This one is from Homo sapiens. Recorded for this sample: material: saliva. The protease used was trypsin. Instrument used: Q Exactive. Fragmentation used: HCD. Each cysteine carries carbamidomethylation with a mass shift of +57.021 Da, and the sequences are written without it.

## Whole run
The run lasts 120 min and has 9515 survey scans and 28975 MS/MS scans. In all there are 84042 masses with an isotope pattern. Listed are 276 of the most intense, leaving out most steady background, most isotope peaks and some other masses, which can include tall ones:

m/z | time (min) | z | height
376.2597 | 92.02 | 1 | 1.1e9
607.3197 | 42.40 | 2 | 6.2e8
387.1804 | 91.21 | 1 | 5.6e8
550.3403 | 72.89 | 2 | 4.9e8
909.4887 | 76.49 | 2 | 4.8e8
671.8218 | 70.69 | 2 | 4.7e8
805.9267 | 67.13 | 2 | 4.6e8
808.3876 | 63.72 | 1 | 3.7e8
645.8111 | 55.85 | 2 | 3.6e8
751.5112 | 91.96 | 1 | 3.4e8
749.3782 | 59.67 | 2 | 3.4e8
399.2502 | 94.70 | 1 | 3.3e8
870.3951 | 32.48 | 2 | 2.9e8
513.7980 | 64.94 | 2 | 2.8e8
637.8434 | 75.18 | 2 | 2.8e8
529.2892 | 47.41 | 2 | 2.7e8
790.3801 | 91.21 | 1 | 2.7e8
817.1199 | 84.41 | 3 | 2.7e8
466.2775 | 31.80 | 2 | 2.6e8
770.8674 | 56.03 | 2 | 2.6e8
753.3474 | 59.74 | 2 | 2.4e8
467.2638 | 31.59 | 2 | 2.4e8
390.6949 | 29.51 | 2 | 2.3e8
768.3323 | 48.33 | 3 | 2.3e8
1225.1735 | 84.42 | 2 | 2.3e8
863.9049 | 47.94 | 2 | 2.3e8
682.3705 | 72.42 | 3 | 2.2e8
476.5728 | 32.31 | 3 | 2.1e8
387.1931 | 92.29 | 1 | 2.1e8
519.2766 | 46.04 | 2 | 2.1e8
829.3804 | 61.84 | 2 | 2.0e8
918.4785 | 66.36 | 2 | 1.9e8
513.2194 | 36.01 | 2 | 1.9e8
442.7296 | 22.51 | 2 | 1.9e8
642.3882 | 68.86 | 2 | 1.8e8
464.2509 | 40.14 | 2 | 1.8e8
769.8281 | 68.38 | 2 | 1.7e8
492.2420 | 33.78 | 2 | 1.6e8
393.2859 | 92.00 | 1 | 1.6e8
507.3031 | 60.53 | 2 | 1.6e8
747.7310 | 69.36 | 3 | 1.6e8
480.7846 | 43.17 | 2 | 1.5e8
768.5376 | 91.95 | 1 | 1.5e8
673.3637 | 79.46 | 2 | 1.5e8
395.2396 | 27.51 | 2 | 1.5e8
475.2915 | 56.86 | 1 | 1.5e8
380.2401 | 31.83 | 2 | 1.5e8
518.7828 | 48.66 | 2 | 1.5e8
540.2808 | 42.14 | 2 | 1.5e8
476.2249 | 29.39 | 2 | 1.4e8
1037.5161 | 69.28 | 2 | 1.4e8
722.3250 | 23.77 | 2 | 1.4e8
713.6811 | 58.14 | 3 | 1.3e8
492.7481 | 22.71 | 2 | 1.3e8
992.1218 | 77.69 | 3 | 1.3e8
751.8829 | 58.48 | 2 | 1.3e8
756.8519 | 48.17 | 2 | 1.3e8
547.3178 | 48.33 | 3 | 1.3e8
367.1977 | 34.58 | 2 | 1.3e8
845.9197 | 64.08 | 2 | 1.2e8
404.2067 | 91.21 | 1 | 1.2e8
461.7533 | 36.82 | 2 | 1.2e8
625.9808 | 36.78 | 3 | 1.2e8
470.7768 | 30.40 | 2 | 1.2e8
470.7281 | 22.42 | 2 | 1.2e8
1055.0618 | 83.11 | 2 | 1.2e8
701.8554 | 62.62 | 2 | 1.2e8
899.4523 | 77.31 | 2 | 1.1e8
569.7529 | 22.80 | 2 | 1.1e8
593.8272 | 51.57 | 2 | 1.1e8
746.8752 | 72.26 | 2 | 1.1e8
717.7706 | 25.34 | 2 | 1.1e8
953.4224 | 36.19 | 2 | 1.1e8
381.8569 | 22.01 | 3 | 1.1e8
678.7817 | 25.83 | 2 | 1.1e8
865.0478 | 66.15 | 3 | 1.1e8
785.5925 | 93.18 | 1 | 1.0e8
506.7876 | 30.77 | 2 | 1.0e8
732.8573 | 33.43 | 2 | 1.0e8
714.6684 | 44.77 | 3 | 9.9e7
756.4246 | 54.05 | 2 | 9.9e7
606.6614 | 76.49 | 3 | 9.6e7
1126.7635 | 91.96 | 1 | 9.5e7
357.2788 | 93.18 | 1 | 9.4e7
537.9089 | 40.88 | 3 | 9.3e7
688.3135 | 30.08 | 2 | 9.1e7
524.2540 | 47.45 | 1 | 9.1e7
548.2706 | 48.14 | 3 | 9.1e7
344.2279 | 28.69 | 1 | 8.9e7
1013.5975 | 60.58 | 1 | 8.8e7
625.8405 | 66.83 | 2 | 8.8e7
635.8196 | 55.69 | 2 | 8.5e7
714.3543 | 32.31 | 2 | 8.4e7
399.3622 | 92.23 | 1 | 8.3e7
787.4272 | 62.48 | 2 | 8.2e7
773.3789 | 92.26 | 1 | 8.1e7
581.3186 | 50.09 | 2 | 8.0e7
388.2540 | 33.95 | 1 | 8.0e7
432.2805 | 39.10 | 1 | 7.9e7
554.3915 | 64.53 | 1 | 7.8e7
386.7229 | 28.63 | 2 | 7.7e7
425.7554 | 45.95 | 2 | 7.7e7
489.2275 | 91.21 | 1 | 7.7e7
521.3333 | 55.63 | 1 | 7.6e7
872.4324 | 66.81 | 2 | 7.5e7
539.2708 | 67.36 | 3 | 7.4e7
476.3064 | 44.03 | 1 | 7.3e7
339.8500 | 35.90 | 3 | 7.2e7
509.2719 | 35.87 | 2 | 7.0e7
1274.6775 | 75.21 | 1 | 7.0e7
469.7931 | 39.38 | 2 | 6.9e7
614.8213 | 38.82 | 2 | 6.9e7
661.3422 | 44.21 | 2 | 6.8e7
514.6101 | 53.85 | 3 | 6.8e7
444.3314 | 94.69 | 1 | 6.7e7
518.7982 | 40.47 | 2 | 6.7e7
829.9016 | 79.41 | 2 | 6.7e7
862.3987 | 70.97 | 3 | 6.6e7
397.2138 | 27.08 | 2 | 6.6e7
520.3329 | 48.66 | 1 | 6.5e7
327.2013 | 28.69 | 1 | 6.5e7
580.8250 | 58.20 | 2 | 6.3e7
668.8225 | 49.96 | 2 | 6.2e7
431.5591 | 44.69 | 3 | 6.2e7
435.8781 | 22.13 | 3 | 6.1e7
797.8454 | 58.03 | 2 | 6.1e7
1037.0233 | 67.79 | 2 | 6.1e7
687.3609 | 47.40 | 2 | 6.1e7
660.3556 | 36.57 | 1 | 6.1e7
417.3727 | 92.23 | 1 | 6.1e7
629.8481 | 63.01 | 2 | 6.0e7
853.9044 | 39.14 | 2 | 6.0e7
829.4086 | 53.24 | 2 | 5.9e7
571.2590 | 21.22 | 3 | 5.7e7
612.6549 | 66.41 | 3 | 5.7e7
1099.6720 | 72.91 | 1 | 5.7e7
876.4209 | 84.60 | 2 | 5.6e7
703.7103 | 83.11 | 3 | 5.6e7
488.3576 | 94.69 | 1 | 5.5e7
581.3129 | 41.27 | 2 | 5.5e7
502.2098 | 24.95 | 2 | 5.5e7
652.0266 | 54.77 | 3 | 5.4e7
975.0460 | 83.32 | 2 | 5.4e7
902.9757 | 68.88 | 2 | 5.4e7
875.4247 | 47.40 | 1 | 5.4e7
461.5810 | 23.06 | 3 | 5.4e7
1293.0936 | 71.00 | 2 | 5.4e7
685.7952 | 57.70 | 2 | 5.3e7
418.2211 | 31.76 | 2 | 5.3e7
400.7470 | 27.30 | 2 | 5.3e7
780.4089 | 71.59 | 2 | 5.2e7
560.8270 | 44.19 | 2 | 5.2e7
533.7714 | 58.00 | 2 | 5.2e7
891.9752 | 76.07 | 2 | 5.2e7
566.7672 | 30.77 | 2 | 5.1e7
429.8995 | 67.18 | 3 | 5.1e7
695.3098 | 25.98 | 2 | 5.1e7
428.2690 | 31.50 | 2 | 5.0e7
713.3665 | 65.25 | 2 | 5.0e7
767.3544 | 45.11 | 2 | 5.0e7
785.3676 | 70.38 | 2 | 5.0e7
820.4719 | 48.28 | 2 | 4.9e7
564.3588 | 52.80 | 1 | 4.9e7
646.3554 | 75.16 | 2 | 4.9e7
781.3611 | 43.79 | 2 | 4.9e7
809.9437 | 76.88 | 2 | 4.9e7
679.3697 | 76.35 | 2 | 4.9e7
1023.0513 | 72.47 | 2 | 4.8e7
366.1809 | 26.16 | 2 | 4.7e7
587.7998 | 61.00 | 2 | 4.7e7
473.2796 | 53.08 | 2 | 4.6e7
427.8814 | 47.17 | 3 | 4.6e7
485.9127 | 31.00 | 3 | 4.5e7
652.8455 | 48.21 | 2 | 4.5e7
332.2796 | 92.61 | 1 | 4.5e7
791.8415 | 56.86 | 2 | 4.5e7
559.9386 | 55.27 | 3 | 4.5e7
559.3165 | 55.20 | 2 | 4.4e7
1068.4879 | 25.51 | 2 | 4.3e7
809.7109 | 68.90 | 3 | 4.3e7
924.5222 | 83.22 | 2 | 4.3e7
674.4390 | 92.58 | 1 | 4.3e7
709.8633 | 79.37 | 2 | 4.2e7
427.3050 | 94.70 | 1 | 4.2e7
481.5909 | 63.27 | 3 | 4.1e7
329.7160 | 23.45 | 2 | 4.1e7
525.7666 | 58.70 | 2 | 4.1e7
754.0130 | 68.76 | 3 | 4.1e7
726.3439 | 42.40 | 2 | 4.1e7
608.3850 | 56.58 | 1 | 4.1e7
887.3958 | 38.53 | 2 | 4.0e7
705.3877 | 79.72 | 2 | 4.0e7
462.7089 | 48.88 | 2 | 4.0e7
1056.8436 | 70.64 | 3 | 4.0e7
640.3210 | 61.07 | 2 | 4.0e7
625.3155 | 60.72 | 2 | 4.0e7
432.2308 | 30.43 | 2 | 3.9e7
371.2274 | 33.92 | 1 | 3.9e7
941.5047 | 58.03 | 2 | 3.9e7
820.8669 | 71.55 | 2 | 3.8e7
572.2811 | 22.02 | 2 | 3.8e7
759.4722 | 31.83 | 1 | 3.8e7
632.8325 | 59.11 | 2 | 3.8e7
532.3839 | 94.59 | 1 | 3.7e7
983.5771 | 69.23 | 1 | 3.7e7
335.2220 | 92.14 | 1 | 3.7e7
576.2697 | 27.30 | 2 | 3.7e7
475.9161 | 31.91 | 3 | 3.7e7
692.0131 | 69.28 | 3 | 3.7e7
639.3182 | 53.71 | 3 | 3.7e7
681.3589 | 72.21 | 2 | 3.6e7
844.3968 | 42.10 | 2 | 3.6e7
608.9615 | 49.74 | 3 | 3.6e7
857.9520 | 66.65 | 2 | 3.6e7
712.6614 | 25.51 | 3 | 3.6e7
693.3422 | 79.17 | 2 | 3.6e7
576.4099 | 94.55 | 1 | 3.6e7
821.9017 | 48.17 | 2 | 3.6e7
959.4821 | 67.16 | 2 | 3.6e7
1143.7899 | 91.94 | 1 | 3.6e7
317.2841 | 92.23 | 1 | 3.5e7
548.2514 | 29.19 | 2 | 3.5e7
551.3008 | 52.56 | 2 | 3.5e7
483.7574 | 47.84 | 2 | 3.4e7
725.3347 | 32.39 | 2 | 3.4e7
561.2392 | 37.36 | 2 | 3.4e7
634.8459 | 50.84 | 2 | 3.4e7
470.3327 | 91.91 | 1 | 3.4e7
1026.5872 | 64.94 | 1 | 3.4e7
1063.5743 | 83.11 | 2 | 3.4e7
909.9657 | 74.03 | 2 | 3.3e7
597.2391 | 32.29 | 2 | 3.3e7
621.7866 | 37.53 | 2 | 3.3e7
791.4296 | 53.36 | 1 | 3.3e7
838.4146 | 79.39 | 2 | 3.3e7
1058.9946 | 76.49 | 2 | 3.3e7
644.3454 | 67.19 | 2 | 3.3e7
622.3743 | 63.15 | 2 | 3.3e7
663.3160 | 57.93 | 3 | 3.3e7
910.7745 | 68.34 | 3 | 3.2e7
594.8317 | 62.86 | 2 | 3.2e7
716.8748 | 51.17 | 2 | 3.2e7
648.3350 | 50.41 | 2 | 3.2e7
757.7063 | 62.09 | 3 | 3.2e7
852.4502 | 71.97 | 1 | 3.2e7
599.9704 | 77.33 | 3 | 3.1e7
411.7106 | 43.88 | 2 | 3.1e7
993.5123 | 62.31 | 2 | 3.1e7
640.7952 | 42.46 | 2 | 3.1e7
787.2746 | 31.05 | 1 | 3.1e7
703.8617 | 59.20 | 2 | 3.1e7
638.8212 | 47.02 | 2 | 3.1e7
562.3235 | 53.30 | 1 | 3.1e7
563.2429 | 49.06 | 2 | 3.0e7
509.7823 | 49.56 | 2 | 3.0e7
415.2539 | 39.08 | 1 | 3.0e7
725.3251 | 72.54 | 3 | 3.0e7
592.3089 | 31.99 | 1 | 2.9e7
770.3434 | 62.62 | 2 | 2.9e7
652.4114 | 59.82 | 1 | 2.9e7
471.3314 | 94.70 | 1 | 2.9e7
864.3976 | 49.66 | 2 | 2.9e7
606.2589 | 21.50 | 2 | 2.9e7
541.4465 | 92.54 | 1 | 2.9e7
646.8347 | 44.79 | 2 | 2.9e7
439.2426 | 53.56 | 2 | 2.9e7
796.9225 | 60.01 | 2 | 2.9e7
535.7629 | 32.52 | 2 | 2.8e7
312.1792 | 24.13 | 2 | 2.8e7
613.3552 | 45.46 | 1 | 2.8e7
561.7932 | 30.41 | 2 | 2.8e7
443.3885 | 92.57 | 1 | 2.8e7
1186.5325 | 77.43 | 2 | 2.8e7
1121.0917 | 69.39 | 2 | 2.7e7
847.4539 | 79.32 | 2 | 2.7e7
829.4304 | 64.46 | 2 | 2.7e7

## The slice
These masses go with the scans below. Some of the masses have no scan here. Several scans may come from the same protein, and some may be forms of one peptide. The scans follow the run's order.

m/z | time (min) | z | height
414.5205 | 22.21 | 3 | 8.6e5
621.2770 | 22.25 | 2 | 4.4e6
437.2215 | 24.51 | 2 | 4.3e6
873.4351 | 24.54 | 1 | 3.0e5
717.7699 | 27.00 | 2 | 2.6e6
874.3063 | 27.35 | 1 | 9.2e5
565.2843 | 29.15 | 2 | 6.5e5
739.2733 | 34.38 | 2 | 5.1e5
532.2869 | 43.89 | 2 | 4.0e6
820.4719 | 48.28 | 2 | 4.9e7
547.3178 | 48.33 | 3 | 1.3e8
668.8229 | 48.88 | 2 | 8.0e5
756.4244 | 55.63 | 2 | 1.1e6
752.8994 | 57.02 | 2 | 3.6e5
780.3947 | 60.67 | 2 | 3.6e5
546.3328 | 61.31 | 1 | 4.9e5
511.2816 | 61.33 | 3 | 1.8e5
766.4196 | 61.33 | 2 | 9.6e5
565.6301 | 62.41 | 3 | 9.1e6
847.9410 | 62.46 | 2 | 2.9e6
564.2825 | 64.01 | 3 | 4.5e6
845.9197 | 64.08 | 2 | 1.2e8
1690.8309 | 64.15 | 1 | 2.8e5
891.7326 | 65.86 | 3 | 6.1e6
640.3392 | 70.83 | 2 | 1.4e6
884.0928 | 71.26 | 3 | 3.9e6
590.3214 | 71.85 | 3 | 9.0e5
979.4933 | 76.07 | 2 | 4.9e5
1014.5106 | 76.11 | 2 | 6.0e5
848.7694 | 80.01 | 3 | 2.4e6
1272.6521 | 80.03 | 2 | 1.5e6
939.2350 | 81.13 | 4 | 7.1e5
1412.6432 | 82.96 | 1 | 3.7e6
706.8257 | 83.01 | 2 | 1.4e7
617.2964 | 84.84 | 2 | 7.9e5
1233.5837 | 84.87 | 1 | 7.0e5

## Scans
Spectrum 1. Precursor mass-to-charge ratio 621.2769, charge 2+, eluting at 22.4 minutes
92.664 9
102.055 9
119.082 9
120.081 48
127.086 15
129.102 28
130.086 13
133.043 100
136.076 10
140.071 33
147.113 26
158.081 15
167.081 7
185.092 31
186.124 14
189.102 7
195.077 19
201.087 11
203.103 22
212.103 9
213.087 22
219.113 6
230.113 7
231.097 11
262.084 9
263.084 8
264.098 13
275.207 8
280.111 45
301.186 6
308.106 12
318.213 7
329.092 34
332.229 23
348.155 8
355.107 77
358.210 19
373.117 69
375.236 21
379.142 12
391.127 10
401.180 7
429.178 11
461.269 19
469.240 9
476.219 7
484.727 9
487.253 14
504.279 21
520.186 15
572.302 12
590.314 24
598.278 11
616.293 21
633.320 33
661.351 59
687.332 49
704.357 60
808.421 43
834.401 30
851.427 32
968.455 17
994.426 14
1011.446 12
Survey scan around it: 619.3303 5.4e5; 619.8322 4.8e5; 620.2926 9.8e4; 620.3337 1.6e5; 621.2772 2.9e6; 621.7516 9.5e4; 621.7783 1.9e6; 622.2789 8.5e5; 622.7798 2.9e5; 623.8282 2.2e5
Possible sequences:
  ETCFAEEGK[+43.0058]K (high)
What each peak is: 102.055 (a1), 120.081 (F immonium), 129.102 (y1-H2O), 130.086 (y1-NH3), 133.043 (C(cam) immonium), 147.113 (y1), 201.087 (internal AE), 203.103 (a2), 213.087 (b2-H2O), 219.113 (internal FA), 231.097 (b2), 262.084 (internal TC), 280.111 (internal CF-CO), 301.186 (y2-NH3), 308.106 (internal CF), 318.213 (y2), 348.155 (internal FAE), 358.210 (y3-NH3), 373.117 (b3-H2O), 375.236 (y3), 379.142 (internal CFA), 391.127 (b3), 487.253 (y4-NH3), 504.279 (y4), 520.186 (b4-H2O), 616.293 (y5-NH3), 633.320 (y5), 687.332 (y6-NH3), 704.357 (y6), 834.401 (y7-NH3), 851.427 (y7), 994.426 (y8-NH3)

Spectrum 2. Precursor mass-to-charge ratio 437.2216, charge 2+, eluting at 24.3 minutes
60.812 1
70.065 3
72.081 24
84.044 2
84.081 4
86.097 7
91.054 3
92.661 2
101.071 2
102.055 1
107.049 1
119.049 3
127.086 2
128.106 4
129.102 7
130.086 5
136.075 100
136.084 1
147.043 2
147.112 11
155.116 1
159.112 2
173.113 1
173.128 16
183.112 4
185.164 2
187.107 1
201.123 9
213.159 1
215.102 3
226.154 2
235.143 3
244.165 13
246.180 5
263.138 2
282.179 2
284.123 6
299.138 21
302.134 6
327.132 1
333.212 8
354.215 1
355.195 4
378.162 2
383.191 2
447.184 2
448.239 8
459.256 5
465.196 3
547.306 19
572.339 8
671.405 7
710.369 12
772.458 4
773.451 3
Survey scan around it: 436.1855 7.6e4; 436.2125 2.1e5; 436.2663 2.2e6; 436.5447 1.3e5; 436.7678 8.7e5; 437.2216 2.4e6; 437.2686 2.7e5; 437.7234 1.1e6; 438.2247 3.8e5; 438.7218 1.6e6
Possible sequences:
  YYVDSVK (very high)
What each peak is: 72.081 (V immonium), 84.081 (K-NH3 immonium), 129.102 (y1-H2O), 130.086 (y1-NH3), 136.075 (Y immonium), 147.112 (y1), 159.112 (internal SV-CO), 187.107 (internal SV), 215.102 (internal VD), 235.143 (internal YV-CO), 246.180 (y2), 263.138 (internal YV), 284.123 (internal VDS-H2O), 299.138 (a2), 302.134 (internal VDS), 327.132 (b2), 333.212 (y3), 378.162 (internal YVD), 448.239 (y4), 465.196 (internal YVDS), 547.306 (y5), 710.369 (y6)

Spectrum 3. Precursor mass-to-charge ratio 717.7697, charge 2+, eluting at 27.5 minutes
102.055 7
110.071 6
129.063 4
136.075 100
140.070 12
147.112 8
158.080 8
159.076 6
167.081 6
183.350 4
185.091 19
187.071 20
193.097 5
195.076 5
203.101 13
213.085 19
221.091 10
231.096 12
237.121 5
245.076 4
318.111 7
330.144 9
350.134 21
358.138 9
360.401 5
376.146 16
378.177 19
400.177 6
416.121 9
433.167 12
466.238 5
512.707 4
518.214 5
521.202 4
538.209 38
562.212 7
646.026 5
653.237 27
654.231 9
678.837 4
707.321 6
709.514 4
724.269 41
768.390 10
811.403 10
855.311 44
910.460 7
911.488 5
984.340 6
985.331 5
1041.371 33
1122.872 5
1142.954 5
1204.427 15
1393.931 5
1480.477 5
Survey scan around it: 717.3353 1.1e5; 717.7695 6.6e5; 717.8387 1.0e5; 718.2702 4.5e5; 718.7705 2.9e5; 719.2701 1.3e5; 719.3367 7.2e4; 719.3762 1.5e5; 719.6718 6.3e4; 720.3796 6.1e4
Possible sequences:
  ETYGEMADCCAK (very high)
What each peak is: 102.055 (a1), 136.075 (Y immonium), 147.112 (y1), 159.076 (internal GE-CO), 187.071 (internal GE), 193.097 (internal YG-CO), 203.101 (a2), 213.085 (b2-H2O), 221.091 (internal YG), 231.096 (b2), 318.111 (internal GEM), 350.134 (internal YGE), 376.146 (b3-H2O), 378.177 (y3), 433.167 (b4-H2O), 538.209 (y4), 562.212 (b5-H2O), 653.237 (y5), 724.269 (y6), 855.311 (y7), 984.340 (y8), 1041.371 (y9), 1204.427 (y10)

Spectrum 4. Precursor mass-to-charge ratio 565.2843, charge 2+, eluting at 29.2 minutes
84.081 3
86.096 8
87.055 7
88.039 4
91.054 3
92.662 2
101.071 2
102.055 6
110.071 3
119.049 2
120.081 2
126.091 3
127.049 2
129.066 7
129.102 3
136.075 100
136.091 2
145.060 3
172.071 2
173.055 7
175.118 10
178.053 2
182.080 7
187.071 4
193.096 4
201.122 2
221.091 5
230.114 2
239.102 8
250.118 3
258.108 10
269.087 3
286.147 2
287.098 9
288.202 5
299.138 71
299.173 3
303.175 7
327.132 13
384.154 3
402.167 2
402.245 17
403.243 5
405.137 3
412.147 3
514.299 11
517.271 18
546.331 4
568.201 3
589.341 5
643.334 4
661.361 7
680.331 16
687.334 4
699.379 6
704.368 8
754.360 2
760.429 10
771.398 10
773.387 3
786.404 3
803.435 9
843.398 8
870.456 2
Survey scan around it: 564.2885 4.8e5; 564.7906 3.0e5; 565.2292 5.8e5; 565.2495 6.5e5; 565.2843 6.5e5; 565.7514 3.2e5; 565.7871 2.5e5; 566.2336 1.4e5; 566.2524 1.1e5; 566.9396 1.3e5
Against scan 2, this peptide measures about 256.13 Da heavier. Shared peaks include scan 2's b2. Shifted by that mass: scan 2's y1 to 403.243 (y3 here), y3 to 589.341 (y5 here), y4 to 704.368 (y6 here), y5 to 803.435 (y7 here).
Possible sequences:
  YYVDSVK[+43.0058]GR (moderate)
What each peak is: 88.039 (D immonium), 136.075 (Y immonium), 175.118 (y1), 299.138 (a2), 327.132 (b2), 403.243 (y3), 589.341 (y5), 687.334 (y6-NH3), 704.368 (y6), 786.404 (y7-NH3), 803.435 (y7)

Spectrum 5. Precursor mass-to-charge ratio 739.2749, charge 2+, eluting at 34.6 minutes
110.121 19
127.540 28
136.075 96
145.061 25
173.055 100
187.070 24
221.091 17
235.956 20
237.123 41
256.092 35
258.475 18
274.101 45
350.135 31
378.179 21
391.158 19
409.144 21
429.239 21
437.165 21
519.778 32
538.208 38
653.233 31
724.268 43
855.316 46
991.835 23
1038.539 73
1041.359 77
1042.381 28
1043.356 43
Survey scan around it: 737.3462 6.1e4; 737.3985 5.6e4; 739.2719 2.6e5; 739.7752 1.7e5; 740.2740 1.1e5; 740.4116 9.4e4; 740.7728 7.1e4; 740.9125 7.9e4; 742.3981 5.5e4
Compared with scan 3, this peptide measures about 43.01 Da heavier. The peaks in common include scan 3's y3, y4, y5, y6, y7 and y9. Shifted by that mass: scan 3's b2 to 274.101.
Possible sequences:
  [+43.0058]-ETYGEMADCCAK (high)
What each peak is: 136.075 (Y immonium), 145.061 (a1), 173.055 (b1), 187.070 (internal GE), 221.091 (internal YG), 256.092 (b2-H2O), 274.101 (b2), 350.135 (internal YGE), 378.179 (y3), 437.165 (b3), 538.208 (y4), 653.233 (y5), 724.268 (y6), 855.316 (y7), 1041.359 (y9)

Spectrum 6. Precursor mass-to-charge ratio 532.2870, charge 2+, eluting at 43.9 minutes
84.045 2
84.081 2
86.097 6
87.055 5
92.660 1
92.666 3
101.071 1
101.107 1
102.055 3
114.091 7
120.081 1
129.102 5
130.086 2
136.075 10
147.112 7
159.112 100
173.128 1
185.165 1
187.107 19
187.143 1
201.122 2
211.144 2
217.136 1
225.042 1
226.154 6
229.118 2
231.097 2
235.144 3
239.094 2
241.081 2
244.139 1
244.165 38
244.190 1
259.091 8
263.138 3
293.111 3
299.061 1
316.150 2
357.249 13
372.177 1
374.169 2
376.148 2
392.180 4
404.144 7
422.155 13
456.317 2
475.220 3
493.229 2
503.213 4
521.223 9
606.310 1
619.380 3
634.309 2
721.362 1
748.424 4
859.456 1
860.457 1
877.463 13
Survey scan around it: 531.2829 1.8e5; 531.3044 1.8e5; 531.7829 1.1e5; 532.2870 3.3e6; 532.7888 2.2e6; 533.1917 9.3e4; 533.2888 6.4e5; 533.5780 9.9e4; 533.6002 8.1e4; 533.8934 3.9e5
Possible sequences:
  SVEEYVLPK (very high)
What each peak is: 84.045 (E-H2O immonium), 84.081 (K-NH3 immonium), 86.097 (L/I immonium), 101.107 (K immonium), 102.055 (E immonium), 129.102 (y1-H2O), 130.086 (y1-NH3), 136.075 (Y immonium), 147.112 (y1), 159.112 (a2), 187.107 (b2), 201.122 (internal VE-CO), 211.144 (internal LP), 226.154 (y2-H2O), 229.118 (internal VE), 231.097 (internal EE-CO), 235.144 (internal YV-CO), 241.081 (internal EE-H2O), 244.165 (y2), 259.091 (internal EE), 263.138 (internal YV), 293.111 (internal EY), 316.150 (b3), 357.249 (y3), 374.169 (internal EYV-H2O), 392.180 (internal EYV), 404.144 (internal EEY-H2O), 422.155 (internal EEY), 456.317 (y4), 521.223 (internal VEEY), 619.380 (y5), 748.424 (y6), 859.456 (y7-H2O), 877.463 (y7)

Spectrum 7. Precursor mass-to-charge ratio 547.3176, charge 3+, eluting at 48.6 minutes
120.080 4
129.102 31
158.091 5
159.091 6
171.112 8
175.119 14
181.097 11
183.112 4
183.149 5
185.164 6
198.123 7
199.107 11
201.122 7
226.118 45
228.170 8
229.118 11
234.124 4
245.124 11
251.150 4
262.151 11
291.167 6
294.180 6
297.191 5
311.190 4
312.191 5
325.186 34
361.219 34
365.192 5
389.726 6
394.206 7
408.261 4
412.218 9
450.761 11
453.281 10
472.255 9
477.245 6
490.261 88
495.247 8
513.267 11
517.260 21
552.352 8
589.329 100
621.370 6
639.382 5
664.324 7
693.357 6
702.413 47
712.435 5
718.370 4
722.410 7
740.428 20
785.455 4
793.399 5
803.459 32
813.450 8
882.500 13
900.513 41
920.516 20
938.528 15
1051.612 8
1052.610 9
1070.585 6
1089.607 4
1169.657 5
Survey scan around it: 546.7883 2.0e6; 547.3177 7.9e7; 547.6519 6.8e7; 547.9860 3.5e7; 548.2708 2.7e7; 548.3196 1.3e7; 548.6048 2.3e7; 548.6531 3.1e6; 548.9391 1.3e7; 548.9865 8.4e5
Possible sequences:
  KVPQVSTPTLVEVSR (very high)
What each peak is: 158.091 (y1-NH3), 171.112 (internal TP-CO), 175.119 (y1), 181.097 (internal TP-H2O), 198.123 (internal PQ-CO), 199.107 (internal TP), 201.122 (internal VE-CO), 226.118 (internal PQ), 228.170 (b2), 229.118 (internal VE), 245.124 (y2-NH3), 262.151 (y2), 294.180 (internal PTL-H2O), 311.190 (b6-H2O(2+)), 312.191 (internal PTL), 325.186 (internal VPQ), 361.219 (y3), 412.218 (internal PQVS), 450.761 (y8(2+)), 453.281 (b4), 472.255 (y4-H2O), 490.261 (y4), 513.267 (internal PQVST), 552.352 (b5), 589.329 (y5), 621.370 (b6-H2O), 639.382 (b6), 702.413 (y6), 712.435 (a7), 740.428 (b7), 785.455 (y7-H2O), 803.459 (y7), 882.500 (y8-H2O), 900.513 (y8), 920.516 (b9-H2O), 938.528 (b9), 1051.612 (b10), 1052.610 (b10 iso1), 1070.585 (y10-H2O), 1169.657 (y11-H2O)

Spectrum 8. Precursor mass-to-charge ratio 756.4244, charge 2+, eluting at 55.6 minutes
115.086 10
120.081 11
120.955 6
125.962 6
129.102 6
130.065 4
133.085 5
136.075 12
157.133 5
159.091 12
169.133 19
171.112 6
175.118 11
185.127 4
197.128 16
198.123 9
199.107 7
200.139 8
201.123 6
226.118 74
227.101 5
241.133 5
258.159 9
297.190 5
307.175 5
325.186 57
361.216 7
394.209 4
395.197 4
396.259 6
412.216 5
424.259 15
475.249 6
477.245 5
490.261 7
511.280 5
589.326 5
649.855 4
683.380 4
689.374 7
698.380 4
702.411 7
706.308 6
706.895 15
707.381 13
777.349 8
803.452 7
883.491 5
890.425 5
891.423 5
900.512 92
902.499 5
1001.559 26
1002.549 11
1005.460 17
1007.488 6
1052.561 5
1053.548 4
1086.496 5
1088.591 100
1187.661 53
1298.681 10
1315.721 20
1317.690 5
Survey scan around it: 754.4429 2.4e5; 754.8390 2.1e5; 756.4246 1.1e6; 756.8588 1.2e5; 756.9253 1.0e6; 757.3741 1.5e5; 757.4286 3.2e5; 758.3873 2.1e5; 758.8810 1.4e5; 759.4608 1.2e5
Against scan 7, the neutral mass is about 128.10 Da lighter. Shared peaks include scan 7's y1, y3, y4, y5, y6, y7 and y8. Moved by the same mass: scan 7's b4 to 325.186 (b3 here), b5 to 424.259 (b4 here), b6 to 511.280 (b5 here).
Possible sequences:
  VPQVSTPTLVEVSR (very high)
What each peak is: 169.133 (a2), 171.112 (internal TP-CO), 175.118 (y1), 197.128 (b2), 198.123 (internal PQ-CO), 199.107 (internal TP), 226.118 (internal PQ), 297.190 (a3), 307.175 (b3-H2O), 325.186 (b3), 361.216 (y3), 396.259 (a4), 412.216 (internal PQVS), 424.259 (b4), 490.261 (y4), 511.280 (b5), 589.326 (y5), 649.855 (y12-NH3(2+)), 698.380 (y13-NH3(2+)), 702.411 (y6), 706.895 (y13(2+)), 803.452 (y7), 883.491 (y8-NH3), 900.512 (y8), 1001.559 (y9), 1088.591 (y10), 1187.661 (y11), 1298.681 (y12-NH3), 1315.721 (y12)

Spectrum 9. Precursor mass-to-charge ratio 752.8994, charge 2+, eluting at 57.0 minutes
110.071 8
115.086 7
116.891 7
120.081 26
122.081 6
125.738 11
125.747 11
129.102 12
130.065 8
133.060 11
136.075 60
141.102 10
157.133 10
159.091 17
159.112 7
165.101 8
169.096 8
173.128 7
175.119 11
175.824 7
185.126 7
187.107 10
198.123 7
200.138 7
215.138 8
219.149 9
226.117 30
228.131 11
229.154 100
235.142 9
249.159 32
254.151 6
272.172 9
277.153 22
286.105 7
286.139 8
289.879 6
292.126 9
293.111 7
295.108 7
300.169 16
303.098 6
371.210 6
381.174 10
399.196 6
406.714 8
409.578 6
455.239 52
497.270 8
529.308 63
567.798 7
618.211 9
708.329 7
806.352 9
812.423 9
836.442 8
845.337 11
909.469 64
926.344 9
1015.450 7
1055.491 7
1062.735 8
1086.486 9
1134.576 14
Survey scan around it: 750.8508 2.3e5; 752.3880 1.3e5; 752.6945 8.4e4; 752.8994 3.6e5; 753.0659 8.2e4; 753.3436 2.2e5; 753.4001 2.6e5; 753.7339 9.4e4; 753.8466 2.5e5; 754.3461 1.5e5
Possible sequences:
  LWAPQPPADPGSLR (high)
What each peak is: 159.091 (W immonium), 175.119 (y1), 272.172 (a2), 300.169 (b2), 371.210 (b3), 381.174 (internal PPAD), 406.714 (y8(2+)), 455.239 (y9(2+)), 529.308 (y5), 567.798 (y11(2+)), 812.423 (y8), 909.469 (y9), 1134.576 (y11)

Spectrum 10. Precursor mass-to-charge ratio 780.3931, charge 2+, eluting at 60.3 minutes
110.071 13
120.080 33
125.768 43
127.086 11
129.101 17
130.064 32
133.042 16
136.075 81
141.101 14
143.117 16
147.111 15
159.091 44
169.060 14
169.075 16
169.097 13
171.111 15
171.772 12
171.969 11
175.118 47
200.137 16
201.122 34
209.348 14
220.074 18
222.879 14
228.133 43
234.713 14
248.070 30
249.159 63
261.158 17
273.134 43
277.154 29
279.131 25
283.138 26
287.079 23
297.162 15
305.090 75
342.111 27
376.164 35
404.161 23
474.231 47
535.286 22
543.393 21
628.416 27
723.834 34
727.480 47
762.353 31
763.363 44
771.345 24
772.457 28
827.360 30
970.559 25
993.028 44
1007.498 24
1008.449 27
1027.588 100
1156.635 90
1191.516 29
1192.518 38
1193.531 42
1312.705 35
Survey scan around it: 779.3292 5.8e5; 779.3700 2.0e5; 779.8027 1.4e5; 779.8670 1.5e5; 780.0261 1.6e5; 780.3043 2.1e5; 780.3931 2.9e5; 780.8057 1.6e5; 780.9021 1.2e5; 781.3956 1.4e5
Possible sequences:
  CSGVEGQDVVQLLR (very high)
What each peak is: 133.042 (a1), 175.118 (y1), 220.074 (a2), 248.070 (b2), 287.079 (b3-H2O), 305.090 (b3), 376.164 (a4), 404.161 (b4), 628.416 (y5), 727.480 (y6), 970.559 (y8), 1027.588 (y9), 1156.635 (y10), 1312.705 (y12)

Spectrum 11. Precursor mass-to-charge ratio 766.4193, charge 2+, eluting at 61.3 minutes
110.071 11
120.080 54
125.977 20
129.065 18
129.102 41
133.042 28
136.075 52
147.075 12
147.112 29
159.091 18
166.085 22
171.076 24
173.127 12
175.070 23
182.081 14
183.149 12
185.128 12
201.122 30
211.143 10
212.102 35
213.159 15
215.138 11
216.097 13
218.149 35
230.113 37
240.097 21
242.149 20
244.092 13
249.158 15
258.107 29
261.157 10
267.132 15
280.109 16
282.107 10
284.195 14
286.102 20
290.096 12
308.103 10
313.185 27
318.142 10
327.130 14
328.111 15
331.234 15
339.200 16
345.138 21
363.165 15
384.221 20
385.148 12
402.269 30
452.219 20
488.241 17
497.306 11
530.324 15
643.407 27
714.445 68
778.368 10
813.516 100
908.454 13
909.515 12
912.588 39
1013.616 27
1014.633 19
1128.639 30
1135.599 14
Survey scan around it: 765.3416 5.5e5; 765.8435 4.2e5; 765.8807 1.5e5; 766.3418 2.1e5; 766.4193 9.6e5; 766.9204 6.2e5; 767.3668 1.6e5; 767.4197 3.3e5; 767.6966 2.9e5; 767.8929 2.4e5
Possible sequences:
  SSTQDTVVALQALAK (very high)
What each peak is: 129.102 (y1-H2O), 147.075 (a2), 147.112 (y1), 175.070 (b2), 201.122 (y2-NH3), 218.149 (y2), 258.107 (b3-H2O), 284.195 (internal VAL), 313.185 (internal ALQ), 327.130 (internal TQD-H2O), 331.234 (y3), 345.138 (internal TQD), 384.221 (internal ALQA), 402.269 (y4), 530.324 (y5), 643.407 (y6), 714.445 (y7), 813.516 (y8), 912.588 (y9), 1013.616 (y10), 1128.639 (y11)

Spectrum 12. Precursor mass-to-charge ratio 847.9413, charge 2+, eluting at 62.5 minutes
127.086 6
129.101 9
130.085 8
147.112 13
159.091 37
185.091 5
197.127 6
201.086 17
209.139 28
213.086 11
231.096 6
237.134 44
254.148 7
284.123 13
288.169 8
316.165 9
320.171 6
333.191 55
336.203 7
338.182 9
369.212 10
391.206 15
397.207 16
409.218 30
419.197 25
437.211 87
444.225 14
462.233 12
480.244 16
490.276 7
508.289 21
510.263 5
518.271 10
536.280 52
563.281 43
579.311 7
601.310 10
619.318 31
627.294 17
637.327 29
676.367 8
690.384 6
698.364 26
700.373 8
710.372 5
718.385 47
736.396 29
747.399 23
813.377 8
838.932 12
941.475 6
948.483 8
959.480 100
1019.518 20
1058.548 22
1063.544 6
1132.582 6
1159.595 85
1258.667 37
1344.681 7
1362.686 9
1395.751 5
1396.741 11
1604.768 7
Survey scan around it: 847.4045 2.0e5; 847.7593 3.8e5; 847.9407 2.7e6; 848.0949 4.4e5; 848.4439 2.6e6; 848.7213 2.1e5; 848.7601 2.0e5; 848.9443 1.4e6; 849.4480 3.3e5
Possible sequences:
  EAVHVTVPDAITEWK (very high)
What each peak is: 129.101 (y1-H2O), 130.085 (y1-NH3), 147.112 (y1), 159.091 (W immonium), 185.091 (internal PD-CO), 197.127 (internal VP), 201.086 (b2), 209.139 (internal VH-CO), 213.086 (internal PD), 231.096 (internal TE), 237.134 (internal VH), 284.123 (internal PDA), 316.165 (y2-NH3), 320.171 (internal HVT-H2O), 333.191 (y2), 336.203 (internal VHV), 338.182 (internal HVT), 397.207 (internal PDAI), 409.218 (a4), 437.211 (b4), 444.225 (y3-H2O), 462.233 (y3), 480.244 (y8(2+)), 508.289 (a5), 510.263 (b10(2+)), 518.271 (b5-H2O), 536.280 (b5), 563.281 (y4), 619.318 (b6-H2O), 627.294 (internal PDAITE), 637.327 (b6), 676.367 (y5), 698.364 (y12(2+)), 718.385 (b7-H2O), 736.396 (b7), 747.399 (y6), 838.932 (precursor-H2O(2+)), 941.475 (y8-H2O), 948.483 (b9), 959.480 (y8), 1019.518 (b10), 1058.548 (y9), 1159.595 (y10), 1258.667 (y11), 1344.681 (b13-H2O), 1362.686 (b13)

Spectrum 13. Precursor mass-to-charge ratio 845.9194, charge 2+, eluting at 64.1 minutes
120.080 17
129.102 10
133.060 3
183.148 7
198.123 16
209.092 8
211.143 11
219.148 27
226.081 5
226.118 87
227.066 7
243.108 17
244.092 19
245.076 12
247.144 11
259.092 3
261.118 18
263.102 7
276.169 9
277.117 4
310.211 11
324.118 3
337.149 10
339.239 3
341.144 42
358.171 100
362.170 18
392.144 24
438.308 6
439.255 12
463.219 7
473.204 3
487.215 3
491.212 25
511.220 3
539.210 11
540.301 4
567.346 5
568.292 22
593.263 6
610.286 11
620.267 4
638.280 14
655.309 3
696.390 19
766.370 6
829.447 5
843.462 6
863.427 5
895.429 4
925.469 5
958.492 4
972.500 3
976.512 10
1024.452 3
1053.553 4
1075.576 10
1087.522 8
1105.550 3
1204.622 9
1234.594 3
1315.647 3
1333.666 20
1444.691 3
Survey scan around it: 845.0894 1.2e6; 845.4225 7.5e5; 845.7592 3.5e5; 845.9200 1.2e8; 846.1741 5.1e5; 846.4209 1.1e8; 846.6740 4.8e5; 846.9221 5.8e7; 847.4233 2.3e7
Possible sequences:
  VFDEFKPLVEEPQN (very high)
What each peak is: 120.080 (F immonium), 133.060 (y1), 183.148 (internal PL-CO), 198.123 (internal PQ-CO), 211.143 (internal PL), 219.148 (a2), 226.118 (internal PQ), 227.066 (internal DE-H2O), 243.108 (y2-H2O), 244.092 (y2-NH3), 245.076 (internal DE), 247.144 (b2), 259.092 (internal EE), 261.118 (y2), 263.102 (internal FD), 276.169 (internal FK), 277.117 (internal EF), 310.211 (internal PLV), 339.239 (internal KPL), 341.144 (y3-NH3), 358.171 (y3), 362.170 (b3), 392.144 (internal FDE), 438.308 (internal KPLV), 439.255 (internal PLVE), 463.219 (a4), 473.204 (b4-H2O), 487.215 (y4), 491.212 (b4), 539.210 (internal FDEF), 568.292 (internal PLVEE), 610.286 (a5), 620.267 (b5-H2O), 638.280 (b5), 766.370 (b6), 863.427 (b7), 958.492 (b8-H2O), 976.512 (b8), 1053.553 (y9), 1075.576 (b9), 1204.622 (b10), 1315.647 (b11-H2O), 1333.666 (b11), 1444.691 (y12)

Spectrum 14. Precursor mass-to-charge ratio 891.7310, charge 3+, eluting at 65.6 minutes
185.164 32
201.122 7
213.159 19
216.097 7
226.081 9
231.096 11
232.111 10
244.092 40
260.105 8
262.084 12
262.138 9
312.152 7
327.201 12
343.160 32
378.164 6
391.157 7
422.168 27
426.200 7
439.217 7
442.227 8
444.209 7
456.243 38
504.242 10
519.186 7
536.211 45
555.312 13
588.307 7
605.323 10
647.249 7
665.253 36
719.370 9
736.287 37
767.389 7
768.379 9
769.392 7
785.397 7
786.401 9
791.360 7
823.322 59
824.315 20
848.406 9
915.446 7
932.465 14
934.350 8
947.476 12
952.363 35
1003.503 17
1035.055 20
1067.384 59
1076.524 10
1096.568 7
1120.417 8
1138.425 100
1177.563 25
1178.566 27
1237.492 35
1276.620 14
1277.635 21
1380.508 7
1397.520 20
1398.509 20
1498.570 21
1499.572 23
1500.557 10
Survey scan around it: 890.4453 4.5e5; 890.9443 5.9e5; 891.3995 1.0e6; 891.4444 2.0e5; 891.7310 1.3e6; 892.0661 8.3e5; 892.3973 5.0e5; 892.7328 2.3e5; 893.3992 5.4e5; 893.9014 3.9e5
Possible sequences: not identified

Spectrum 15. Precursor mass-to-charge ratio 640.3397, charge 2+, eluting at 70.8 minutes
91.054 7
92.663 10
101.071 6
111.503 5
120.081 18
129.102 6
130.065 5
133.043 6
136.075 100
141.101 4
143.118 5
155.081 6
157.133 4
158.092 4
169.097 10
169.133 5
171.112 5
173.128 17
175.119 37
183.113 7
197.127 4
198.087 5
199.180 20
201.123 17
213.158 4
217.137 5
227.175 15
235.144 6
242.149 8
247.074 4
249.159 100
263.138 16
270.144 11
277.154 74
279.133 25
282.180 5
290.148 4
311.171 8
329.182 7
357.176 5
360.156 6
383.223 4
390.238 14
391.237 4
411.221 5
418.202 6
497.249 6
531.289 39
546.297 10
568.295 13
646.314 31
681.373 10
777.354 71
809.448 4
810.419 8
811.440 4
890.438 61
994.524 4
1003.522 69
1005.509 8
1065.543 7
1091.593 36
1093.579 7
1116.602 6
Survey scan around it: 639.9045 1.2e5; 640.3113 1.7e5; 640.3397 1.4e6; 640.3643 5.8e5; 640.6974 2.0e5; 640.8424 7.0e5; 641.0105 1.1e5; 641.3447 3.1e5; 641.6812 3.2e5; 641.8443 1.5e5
Possible sequences:
  YLLLMDLQDR (very high)
What each peak is: 101.071 (Q immonium), 136.075 (Y immonium), 158.092 (y1-NH3), 175.119 (y1), 199.180 (internal LL-CO), 227.175 (internal LL), 242.149 (internal LQ), 247.074 (internal MD), 249.159 (a2), 277.154 (b2), 290.148 (y2), 357.176 (internal DLQ), 360.156 (internal LMD), 390.238 (b3), 418.202 (y3), 531.289 (y4), 646.314 (y5), 777.354 (y6), 890.438 (y7), 1003.522 (y8), 1116.602 (y9)

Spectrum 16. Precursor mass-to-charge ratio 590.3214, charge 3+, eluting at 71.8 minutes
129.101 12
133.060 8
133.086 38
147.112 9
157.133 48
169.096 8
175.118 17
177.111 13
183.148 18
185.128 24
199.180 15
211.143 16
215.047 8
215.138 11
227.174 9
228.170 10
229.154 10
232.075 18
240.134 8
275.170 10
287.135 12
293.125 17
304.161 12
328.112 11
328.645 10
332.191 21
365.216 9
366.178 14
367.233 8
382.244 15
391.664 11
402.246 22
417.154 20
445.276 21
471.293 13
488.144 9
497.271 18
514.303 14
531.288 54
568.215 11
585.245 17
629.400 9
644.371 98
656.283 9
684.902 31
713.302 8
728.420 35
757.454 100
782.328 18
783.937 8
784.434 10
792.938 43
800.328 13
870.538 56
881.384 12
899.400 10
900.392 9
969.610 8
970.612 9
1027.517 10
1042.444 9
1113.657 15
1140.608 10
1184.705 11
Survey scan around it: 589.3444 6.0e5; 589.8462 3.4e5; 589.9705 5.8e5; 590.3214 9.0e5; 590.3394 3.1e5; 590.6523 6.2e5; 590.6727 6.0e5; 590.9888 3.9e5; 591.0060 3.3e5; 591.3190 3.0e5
Possible sequences:
  ACANPAAGSVILLENLR (high)
What each peak is: 169.096 (internal PA), 175.118 (y1), 199.180 (internal IL-CO), 227.174 (internal IL), 232.075 (b2), 240.134 (internal PAA), 287.135 (internal AAGS), 402.246 (y3), 417.154 (b4), 531.288 (y4), 568.215 (b6-NH3), 585.245 (b6), 644.371 (y5), 656.283 (b7), 713.302 (b8), 757.454 (y6), 782.328 (b9-H2O), 800.328 (b9), 870.538 (y7), 881.384 (b10-H2O), 899.400 (b10), 969.610 (y8), 970.612 (y8 iso1), 1113.657 (y10), 1184.705 (y11)
Probably mixed in: ALESPERPFLAILGGAK (3+, m/z 590.34): 147.112 (y1), 185.128 (b2), 275.170 (y3), 332.191 (y4), 445.276 (y5), 629.400 (y7), 1027.517 (b9), 1140.608 (b10)

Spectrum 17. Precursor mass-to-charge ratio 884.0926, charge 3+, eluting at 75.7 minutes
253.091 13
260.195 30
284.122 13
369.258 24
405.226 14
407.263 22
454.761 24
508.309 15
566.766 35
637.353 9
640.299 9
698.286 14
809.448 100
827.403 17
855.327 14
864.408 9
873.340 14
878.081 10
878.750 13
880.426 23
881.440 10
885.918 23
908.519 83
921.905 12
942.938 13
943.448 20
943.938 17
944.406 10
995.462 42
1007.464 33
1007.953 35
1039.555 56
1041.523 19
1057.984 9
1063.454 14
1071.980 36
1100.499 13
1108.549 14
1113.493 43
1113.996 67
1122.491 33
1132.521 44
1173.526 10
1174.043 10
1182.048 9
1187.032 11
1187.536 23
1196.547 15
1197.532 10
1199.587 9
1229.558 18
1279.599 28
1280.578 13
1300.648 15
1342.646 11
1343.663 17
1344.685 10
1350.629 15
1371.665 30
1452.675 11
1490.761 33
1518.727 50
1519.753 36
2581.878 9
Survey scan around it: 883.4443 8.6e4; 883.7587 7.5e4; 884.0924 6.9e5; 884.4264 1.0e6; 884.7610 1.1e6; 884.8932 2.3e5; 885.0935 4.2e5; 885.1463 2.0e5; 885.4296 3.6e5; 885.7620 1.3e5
Possible sequences:
  LVRPEVDVMCTAFHDNEETFLK (very high)
What each peak is: 253.091 (internal HD), 260.195 (y2), 369.258 (b3), 405.226 (b7(2+)), 407.263 (y3), 454.761 (b8(2+)), 508.309 (y4), 566.766 (y9(2+)), 637.353 (y5), 640.299 (y10(2+)), 809.448 (b7), 878.081 (precursor-H2O(3+)), 880.426 (y7), 885.918 (b15(2+)), 908.519 (b8), 942.938 (b16(2+)), 995.462 (y8), 1007.464 (b17(2+)), 1039.555 (b9), 1063.454 (b18-NH3(2+)), 1071.980 (b18(2+)), 1113.493 (b19-H2O(2+)), 1113.996 (b19-NH3(2+)), 1122.491 (b19(2+)), 1132.521 (y9), 1187.032 (b20-H2O(2+)), 1187.536 (b20-NH3(2+)), 1199.587 (b10), 1279.599 (y10), 1300.648 (b11), 1350.629 (y11), 1371.665 (b12), 1518.727 (b13)

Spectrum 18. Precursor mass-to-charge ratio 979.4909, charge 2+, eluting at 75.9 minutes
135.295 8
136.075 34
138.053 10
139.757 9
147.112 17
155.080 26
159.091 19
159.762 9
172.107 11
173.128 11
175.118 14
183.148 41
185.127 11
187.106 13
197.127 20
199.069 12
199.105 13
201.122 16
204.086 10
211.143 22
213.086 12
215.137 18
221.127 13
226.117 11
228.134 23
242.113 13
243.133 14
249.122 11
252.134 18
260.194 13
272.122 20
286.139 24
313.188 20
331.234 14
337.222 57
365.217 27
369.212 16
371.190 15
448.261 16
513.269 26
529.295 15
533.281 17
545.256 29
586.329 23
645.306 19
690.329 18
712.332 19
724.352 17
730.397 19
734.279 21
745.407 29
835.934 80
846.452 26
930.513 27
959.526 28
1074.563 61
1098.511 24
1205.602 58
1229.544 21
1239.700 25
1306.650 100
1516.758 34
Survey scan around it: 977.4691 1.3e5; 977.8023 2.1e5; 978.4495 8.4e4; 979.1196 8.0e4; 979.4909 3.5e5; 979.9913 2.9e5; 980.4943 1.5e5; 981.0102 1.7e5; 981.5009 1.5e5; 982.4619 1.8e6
Possible sequences:
  ESAPGPITMDLTGDLEALK (very high)
What each peak is: 147.112 (y1), 199.069 (b2-H2O), 226.117 (internal APG), 252.134 (internal PGP), 260.194 (y2), 286.139 (internal GDL), 331.234 (y3), 365.217 (internal PGPI), 369.212 (internal GPIT), 745.407 (y7), 835.934 (y16(2+)), 846.452 (y8), 1074.563 (y10), 1205.602 (y11), 1306.650 (y12)

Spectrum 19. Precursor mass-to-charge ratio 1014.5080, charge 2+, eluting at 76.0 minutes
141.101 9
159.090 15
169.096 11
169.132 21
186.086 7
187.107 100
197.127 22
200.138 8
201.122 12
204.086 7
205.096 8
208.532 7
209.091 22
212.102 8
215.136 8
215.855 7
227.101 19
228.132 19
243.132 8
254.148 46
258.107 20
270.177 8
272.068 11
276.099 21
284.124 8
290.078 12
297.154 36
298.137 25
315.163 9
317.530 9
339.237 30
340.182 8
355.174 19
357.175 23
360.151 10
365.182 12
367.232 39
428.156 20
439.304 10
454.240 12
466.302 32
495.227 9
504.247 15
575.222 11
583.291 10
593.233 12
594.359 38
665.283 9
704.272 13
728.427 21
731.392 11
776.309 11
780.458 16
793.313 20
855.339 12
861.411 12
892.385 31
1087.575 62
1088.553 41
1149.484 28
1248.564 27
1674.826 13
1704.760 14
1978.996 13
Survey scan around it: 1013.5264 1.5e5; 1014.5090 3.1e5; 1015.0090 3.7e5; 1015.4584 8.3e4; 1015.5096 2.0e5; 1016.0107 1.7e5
Possible sequences:
  ECVGFEAVQEVPVGLVQPA (high)
What each peak is: 169.096 (y2-H2O), 187.107 (y2), 254.148 (internal PVG), 272.068 (b2-H2O), 290.078 (b2), 297.154 (y3-H2O), 298.137 (y3-NH3), 315.163 (y3), 357.175 (internal VQE), 367.232 (internal PVGL), 428.156 (b4-H2O), 466.302 (internal PVGLV), 575.222 (b5-H2O), 593.233 (b5), 594.359 (internal PVGLVQ), 704.272 (b6-H2O), 780.458 (y8), 793.313 (b7), 892.385 (b8), 1149.484 (b10), 1248.564 (b11)

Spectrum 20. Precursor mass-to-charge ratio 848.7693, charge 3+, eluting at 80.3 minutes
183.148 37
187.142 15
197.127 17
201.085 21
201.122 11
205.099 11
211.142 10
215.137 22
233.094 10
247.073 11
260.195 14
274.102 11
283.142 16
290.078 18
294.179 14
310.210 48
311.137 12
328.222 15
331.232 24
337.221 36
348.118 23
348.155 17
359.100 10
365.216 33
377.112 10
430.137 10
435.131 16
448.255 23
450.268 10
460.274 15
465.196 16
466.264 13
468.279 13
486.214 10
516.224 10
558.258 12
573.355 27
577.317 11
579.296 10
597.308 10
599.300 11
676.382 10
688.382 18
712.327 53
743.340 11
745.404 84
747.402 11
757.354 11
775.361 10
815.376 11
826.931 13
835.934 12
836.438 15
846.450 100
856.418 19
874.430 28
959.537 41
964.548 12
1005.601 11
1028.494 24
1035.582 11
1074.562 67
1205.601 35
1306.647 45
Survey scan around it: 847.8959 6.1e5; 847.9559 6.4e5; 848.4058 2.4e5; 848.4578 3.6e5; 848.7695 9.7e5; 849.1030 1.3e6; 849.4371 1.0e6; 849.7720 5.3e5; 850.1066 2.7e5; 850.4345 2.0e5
Compared with scan 18, this peptide measures about 586.32 Da heavier. The peaks in common include that scan's y2, y3, y7, y8, y10, y11, y12 and y16(2+).
Possible sequences:
  LTLVCESAPGPITMDLTGDLEALK (very high)
What each peak is: 183.148 (internal PI-CO), 187.142 (a2), 197.127 (b2-H2O), 201.085 (internal EA), 205.099 (internal TM-CO), 211.142 (internal PI), 215.137 (b2), 233.094 (internal TM), 247.073 (internal MD), 260.195 (y2), 274.102 (internal TGD), 290.078 (internal CE), 310.210 (b3-H2O), 328.222 (b3), 331.232 (y3), 348.118 (internal TMD), 359.100 (internal CES-H2O), 365.216 (internal PGPI), 377.112 (internal CES), 460.274 (y4), 466.264 (internal PGPIT), 558.258 (internal PITMD), 573.355 (y5), 688.382 (y6), 745.404 (y7), 826.931 (y16-H2O(2+)), 835.934 (y16(2+)), 836.438 (y16(2+) iso1), 846.450 (y8), 856.418 (b8-H2O), 874.430 (b8), 959.537 (y9), 1028.494 (b10), 1074.562 (y10), 1205.601 (y11), 1306.647 (y12)

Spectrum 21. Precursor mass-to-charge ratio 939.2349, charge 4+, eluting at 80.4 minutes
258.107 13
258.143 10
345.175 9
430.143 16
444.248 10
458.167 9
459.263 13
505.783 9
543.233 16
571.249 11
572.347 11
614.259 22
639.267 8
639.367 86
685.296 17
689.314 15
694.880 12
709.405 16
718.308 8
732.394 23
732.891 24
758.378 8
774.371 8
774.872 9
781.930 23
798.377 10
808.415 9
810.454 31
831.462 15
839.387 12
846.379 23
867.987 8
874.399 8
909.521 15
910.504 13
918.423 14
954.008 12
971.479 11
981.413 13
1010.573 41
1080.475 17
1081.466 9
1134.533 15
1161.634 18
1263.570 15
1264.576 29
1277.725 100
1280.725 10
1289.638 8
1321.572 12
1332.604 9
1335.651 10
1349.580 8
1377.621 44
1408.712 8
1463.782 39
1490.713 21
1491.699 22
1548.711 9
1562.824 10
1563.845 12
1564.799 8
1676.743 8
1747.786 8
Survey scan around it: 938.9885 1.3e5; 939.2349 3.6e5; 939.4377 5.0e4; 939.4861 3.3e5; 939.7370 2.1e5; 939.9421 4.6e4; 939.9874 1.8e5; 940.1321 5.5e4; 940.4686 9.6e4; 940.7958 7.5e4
Possible sequences: none found
Some peaks fit a peptide that may have been co-isolated: ILTVEDHYYEGGIGEAVSSAVVGEPGITVTHLAVNR (4+, m/z 938.99): 808.415 (b7), 810.454 (y7), 909.521 (y8), 971.479 (b8), 1010.573 (y9), 1277.725 (y12), 1490.713 (b13)

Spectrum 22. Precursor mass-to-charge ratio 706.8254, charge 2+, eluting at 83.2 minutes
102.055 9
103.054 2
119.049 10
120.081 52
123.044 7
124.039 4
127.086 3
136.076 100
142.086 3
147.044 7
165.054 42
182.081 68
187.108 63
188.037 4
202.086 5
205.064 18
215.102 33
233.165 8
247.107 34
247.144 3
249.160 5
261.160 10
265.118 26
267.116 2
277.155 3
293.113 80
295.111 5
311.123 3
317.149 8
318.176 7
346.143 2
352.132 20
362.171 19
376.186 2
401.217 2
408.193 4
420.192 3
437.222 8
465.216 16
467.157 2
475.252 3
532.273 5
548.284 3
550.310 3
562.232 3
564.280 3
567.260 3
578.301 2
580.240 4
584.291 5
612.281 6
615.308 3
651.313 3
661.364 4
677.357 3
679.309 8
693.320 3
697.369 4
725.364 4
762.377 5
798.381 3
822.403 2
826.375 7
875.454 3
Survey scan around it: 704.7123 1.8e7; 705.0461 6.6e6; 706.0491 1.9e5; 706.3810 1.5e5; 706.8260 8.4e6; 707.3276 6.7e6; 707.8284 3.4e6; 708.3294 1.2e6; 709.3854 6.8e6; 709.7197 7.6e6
Possible sequences:
  DVFLGM[+15.9949]FLYEY (very high)
What each peak is: 102.055 (E immonium), 120.081 (F immonium), 136.076 (Y immonium), 182.081 (y1), 187.108 (a2), 205.064 (internal GM[+15.9949]), 215.102 (b2), 233.165 (internal FL-CO), 247.144 (internal VF), 249.160 (internal LY-CO), 261.160 (internal FL), 267.116 (internal M[+15.9949]F-CO), 277.155 (internal LY), 293.113 (y2-H2O), 295.111 (internal M[+15.9949]F), 311.123 (y2), 352.132 (internal GM[+15.9949]F), 362.171 (b3), 408.193 (internal M[+15.9949]FL), 465.216 (internal FLGM[+15.9949]), 475.252 (b4), 532.273 (b5), 615.308 (b6-CH4SO), 651.313 (a6), 679.309 (b6), 762.377 (b7-CH4SO), 798.381 (a7), 826.375 (b7)

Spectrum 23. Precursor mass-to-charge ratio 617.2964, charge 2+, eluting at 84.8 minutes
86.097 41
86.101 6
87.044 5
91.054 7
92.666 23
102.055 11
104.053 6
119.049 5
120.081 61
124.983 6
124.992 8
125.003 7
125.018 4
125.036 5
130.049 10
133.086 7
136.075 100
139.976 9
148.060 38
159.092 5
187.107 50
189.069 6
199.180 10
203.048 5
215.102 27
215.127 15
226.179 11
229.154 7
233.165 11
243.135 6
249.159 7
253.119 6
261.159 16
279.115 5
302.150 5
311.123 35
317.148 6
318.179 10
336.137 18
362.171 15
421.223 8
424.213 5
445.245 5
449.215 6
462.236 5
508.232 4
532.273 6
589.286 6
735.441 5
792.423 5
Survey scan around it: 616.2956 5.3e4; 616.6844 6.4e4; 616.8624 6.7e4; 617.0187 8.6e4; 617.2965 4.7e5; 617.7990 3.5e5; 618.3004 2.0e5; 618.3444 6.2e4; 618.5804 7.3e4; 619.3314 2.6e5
Compared with scan 22, the neutral mass is about 179.06 Da lighter. Shared peaks include that scan's b2, b3 and b5.
Possible sequences:
  DVFLGMFLYE (very high)
What each peak is: 86.097 (L/I immonium), 102.055 (E immonium), 104.053 (M immonium), 120.081 (F immonium), 130.049 (y1-H2O), 136.075 (Y immonium), 148.060 (y1), 187.107 (a2), 189.069 (internal GM), 215.102 (b2), 233.165 (internal FL-CO), 261.159 (internal FL), 279.115 (internal MF), 302.150 (internal LGM), 311.123 (y2), 318.179 (internal FLG), 336.137 (internal GMF), 362.171 (b3), 532.273 (b5)

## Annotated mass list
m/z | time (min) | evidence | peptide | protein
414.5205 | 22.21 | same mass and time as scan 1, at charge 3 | ETCFAEEGK[+43.0058]K | ALB
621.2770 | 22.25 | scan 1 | ETCFAEEGK[+43.0058]K | ALB
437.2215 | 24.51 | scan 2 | YYVDSVK | IGHV3-7
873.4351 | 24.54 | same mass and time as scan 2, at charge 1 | YYVDSVK | IGHV3-7
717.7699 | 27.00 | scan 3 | ETYGEMADCCAK | ALB
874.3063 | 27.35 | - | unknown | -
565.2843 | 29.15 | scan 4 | YYVDSVK[+43.0058]GR (uncertain) | IGHV3-7, if the peptide is right
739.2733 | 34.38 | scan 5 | [+43.0058]-ETYGEMADCCAK | ALB
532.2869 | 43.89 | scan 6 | SVEEYVLPK | A2ML1
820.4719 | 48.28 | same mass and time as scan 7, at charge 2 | KVPQVSTPTLVEVSR | ALB
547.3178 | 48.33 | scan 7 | KVPQVSTPTLVEVSR | ALB
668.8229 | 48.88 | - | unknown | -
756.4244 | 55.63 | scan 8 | VPQVSTPTLVEVSR | ALB
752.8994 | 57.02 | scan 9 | LWAPQPPADPGSLR | CD177
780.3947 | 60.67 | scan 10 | CSGVEGQDVVQLLR | HK3
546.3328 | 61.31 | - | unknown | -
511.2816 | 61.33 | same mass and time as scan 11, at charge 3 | SSTQDTVVALQALAK | A2ML1
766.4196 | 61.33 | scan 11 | SSTQDTVVALQALAK | A2ML1
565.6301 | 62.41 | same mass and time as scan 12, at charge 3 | EAVHVTVPDAITEWK | A2ML1
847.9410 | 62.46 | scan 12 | EAVHVTVPDAITEWK | A2ML1
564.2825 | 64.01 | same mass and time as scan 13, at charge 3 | VFDEFKPLVEEPQN | ALB
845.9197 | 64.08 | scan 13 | VFDEFKPLVEEPQN | ALB
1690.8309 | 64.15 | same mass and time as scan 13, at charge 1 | VFDEFKPLVEEPQN | ALB
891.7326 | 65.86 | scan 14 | unknown | -
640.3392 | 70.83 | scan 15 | YLLLMDLQDR | ME1
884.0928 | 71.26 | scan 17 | LVRPEVDVMCTAFHDNEETFLK | ALB
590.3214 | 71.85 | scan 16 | ACANPAAGSVILLENLR | PGK1
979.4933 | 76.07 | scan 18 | ESAPGPITMDLTGDLEALK | ARHGDIB
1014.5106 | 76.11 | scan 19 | ECVGFEAVQEVPVGLVQPA | C4B (or a close relative)
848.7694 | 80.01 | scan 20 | LTLVCESAPGPITMDLTGDLEALK | ARHGDIB
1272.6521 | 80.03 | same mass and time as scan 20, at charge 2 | LTLVCESAPGPITMDLTGDLEALK | ARHGDIB
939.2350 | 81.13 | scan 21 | unknown | -
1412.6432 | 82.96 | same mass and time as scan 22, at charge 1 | DVFLGM[+15.9949]FLYEY | ALB
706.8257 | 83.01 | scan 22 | DVFLGM[+15.9949]FLYEY | ALB
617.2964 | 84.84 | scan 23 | DVFLGMFLYE | ALB
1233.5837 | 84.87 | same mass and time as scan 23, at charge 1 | DVFLGMFLYE | ALB

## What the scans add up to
- Scans 1, 3, 5, 7, 8, 13, 17, 22 and 23: 8 peptides of Albumin (ALB, P02768). These scans cover residues 106-117, 139-160, 348-358, 397-410, 438-452 and 589-598 of its 609 residues.
- Scans 6, 11 and 12: 3 peptides of Alpha-2-macroglobulin-like protein 1 (A2ML1, A8K2U0). These scans cover residues 210-218, 750-764 and 1236-1250 of its 1454 residues.
- Scans 18 and 20: 2 peptides of Rho GDP-dissociation inhibitor 2 (ARHGDIB, P52566). These scans cover residues 72-95 of its 201 residues.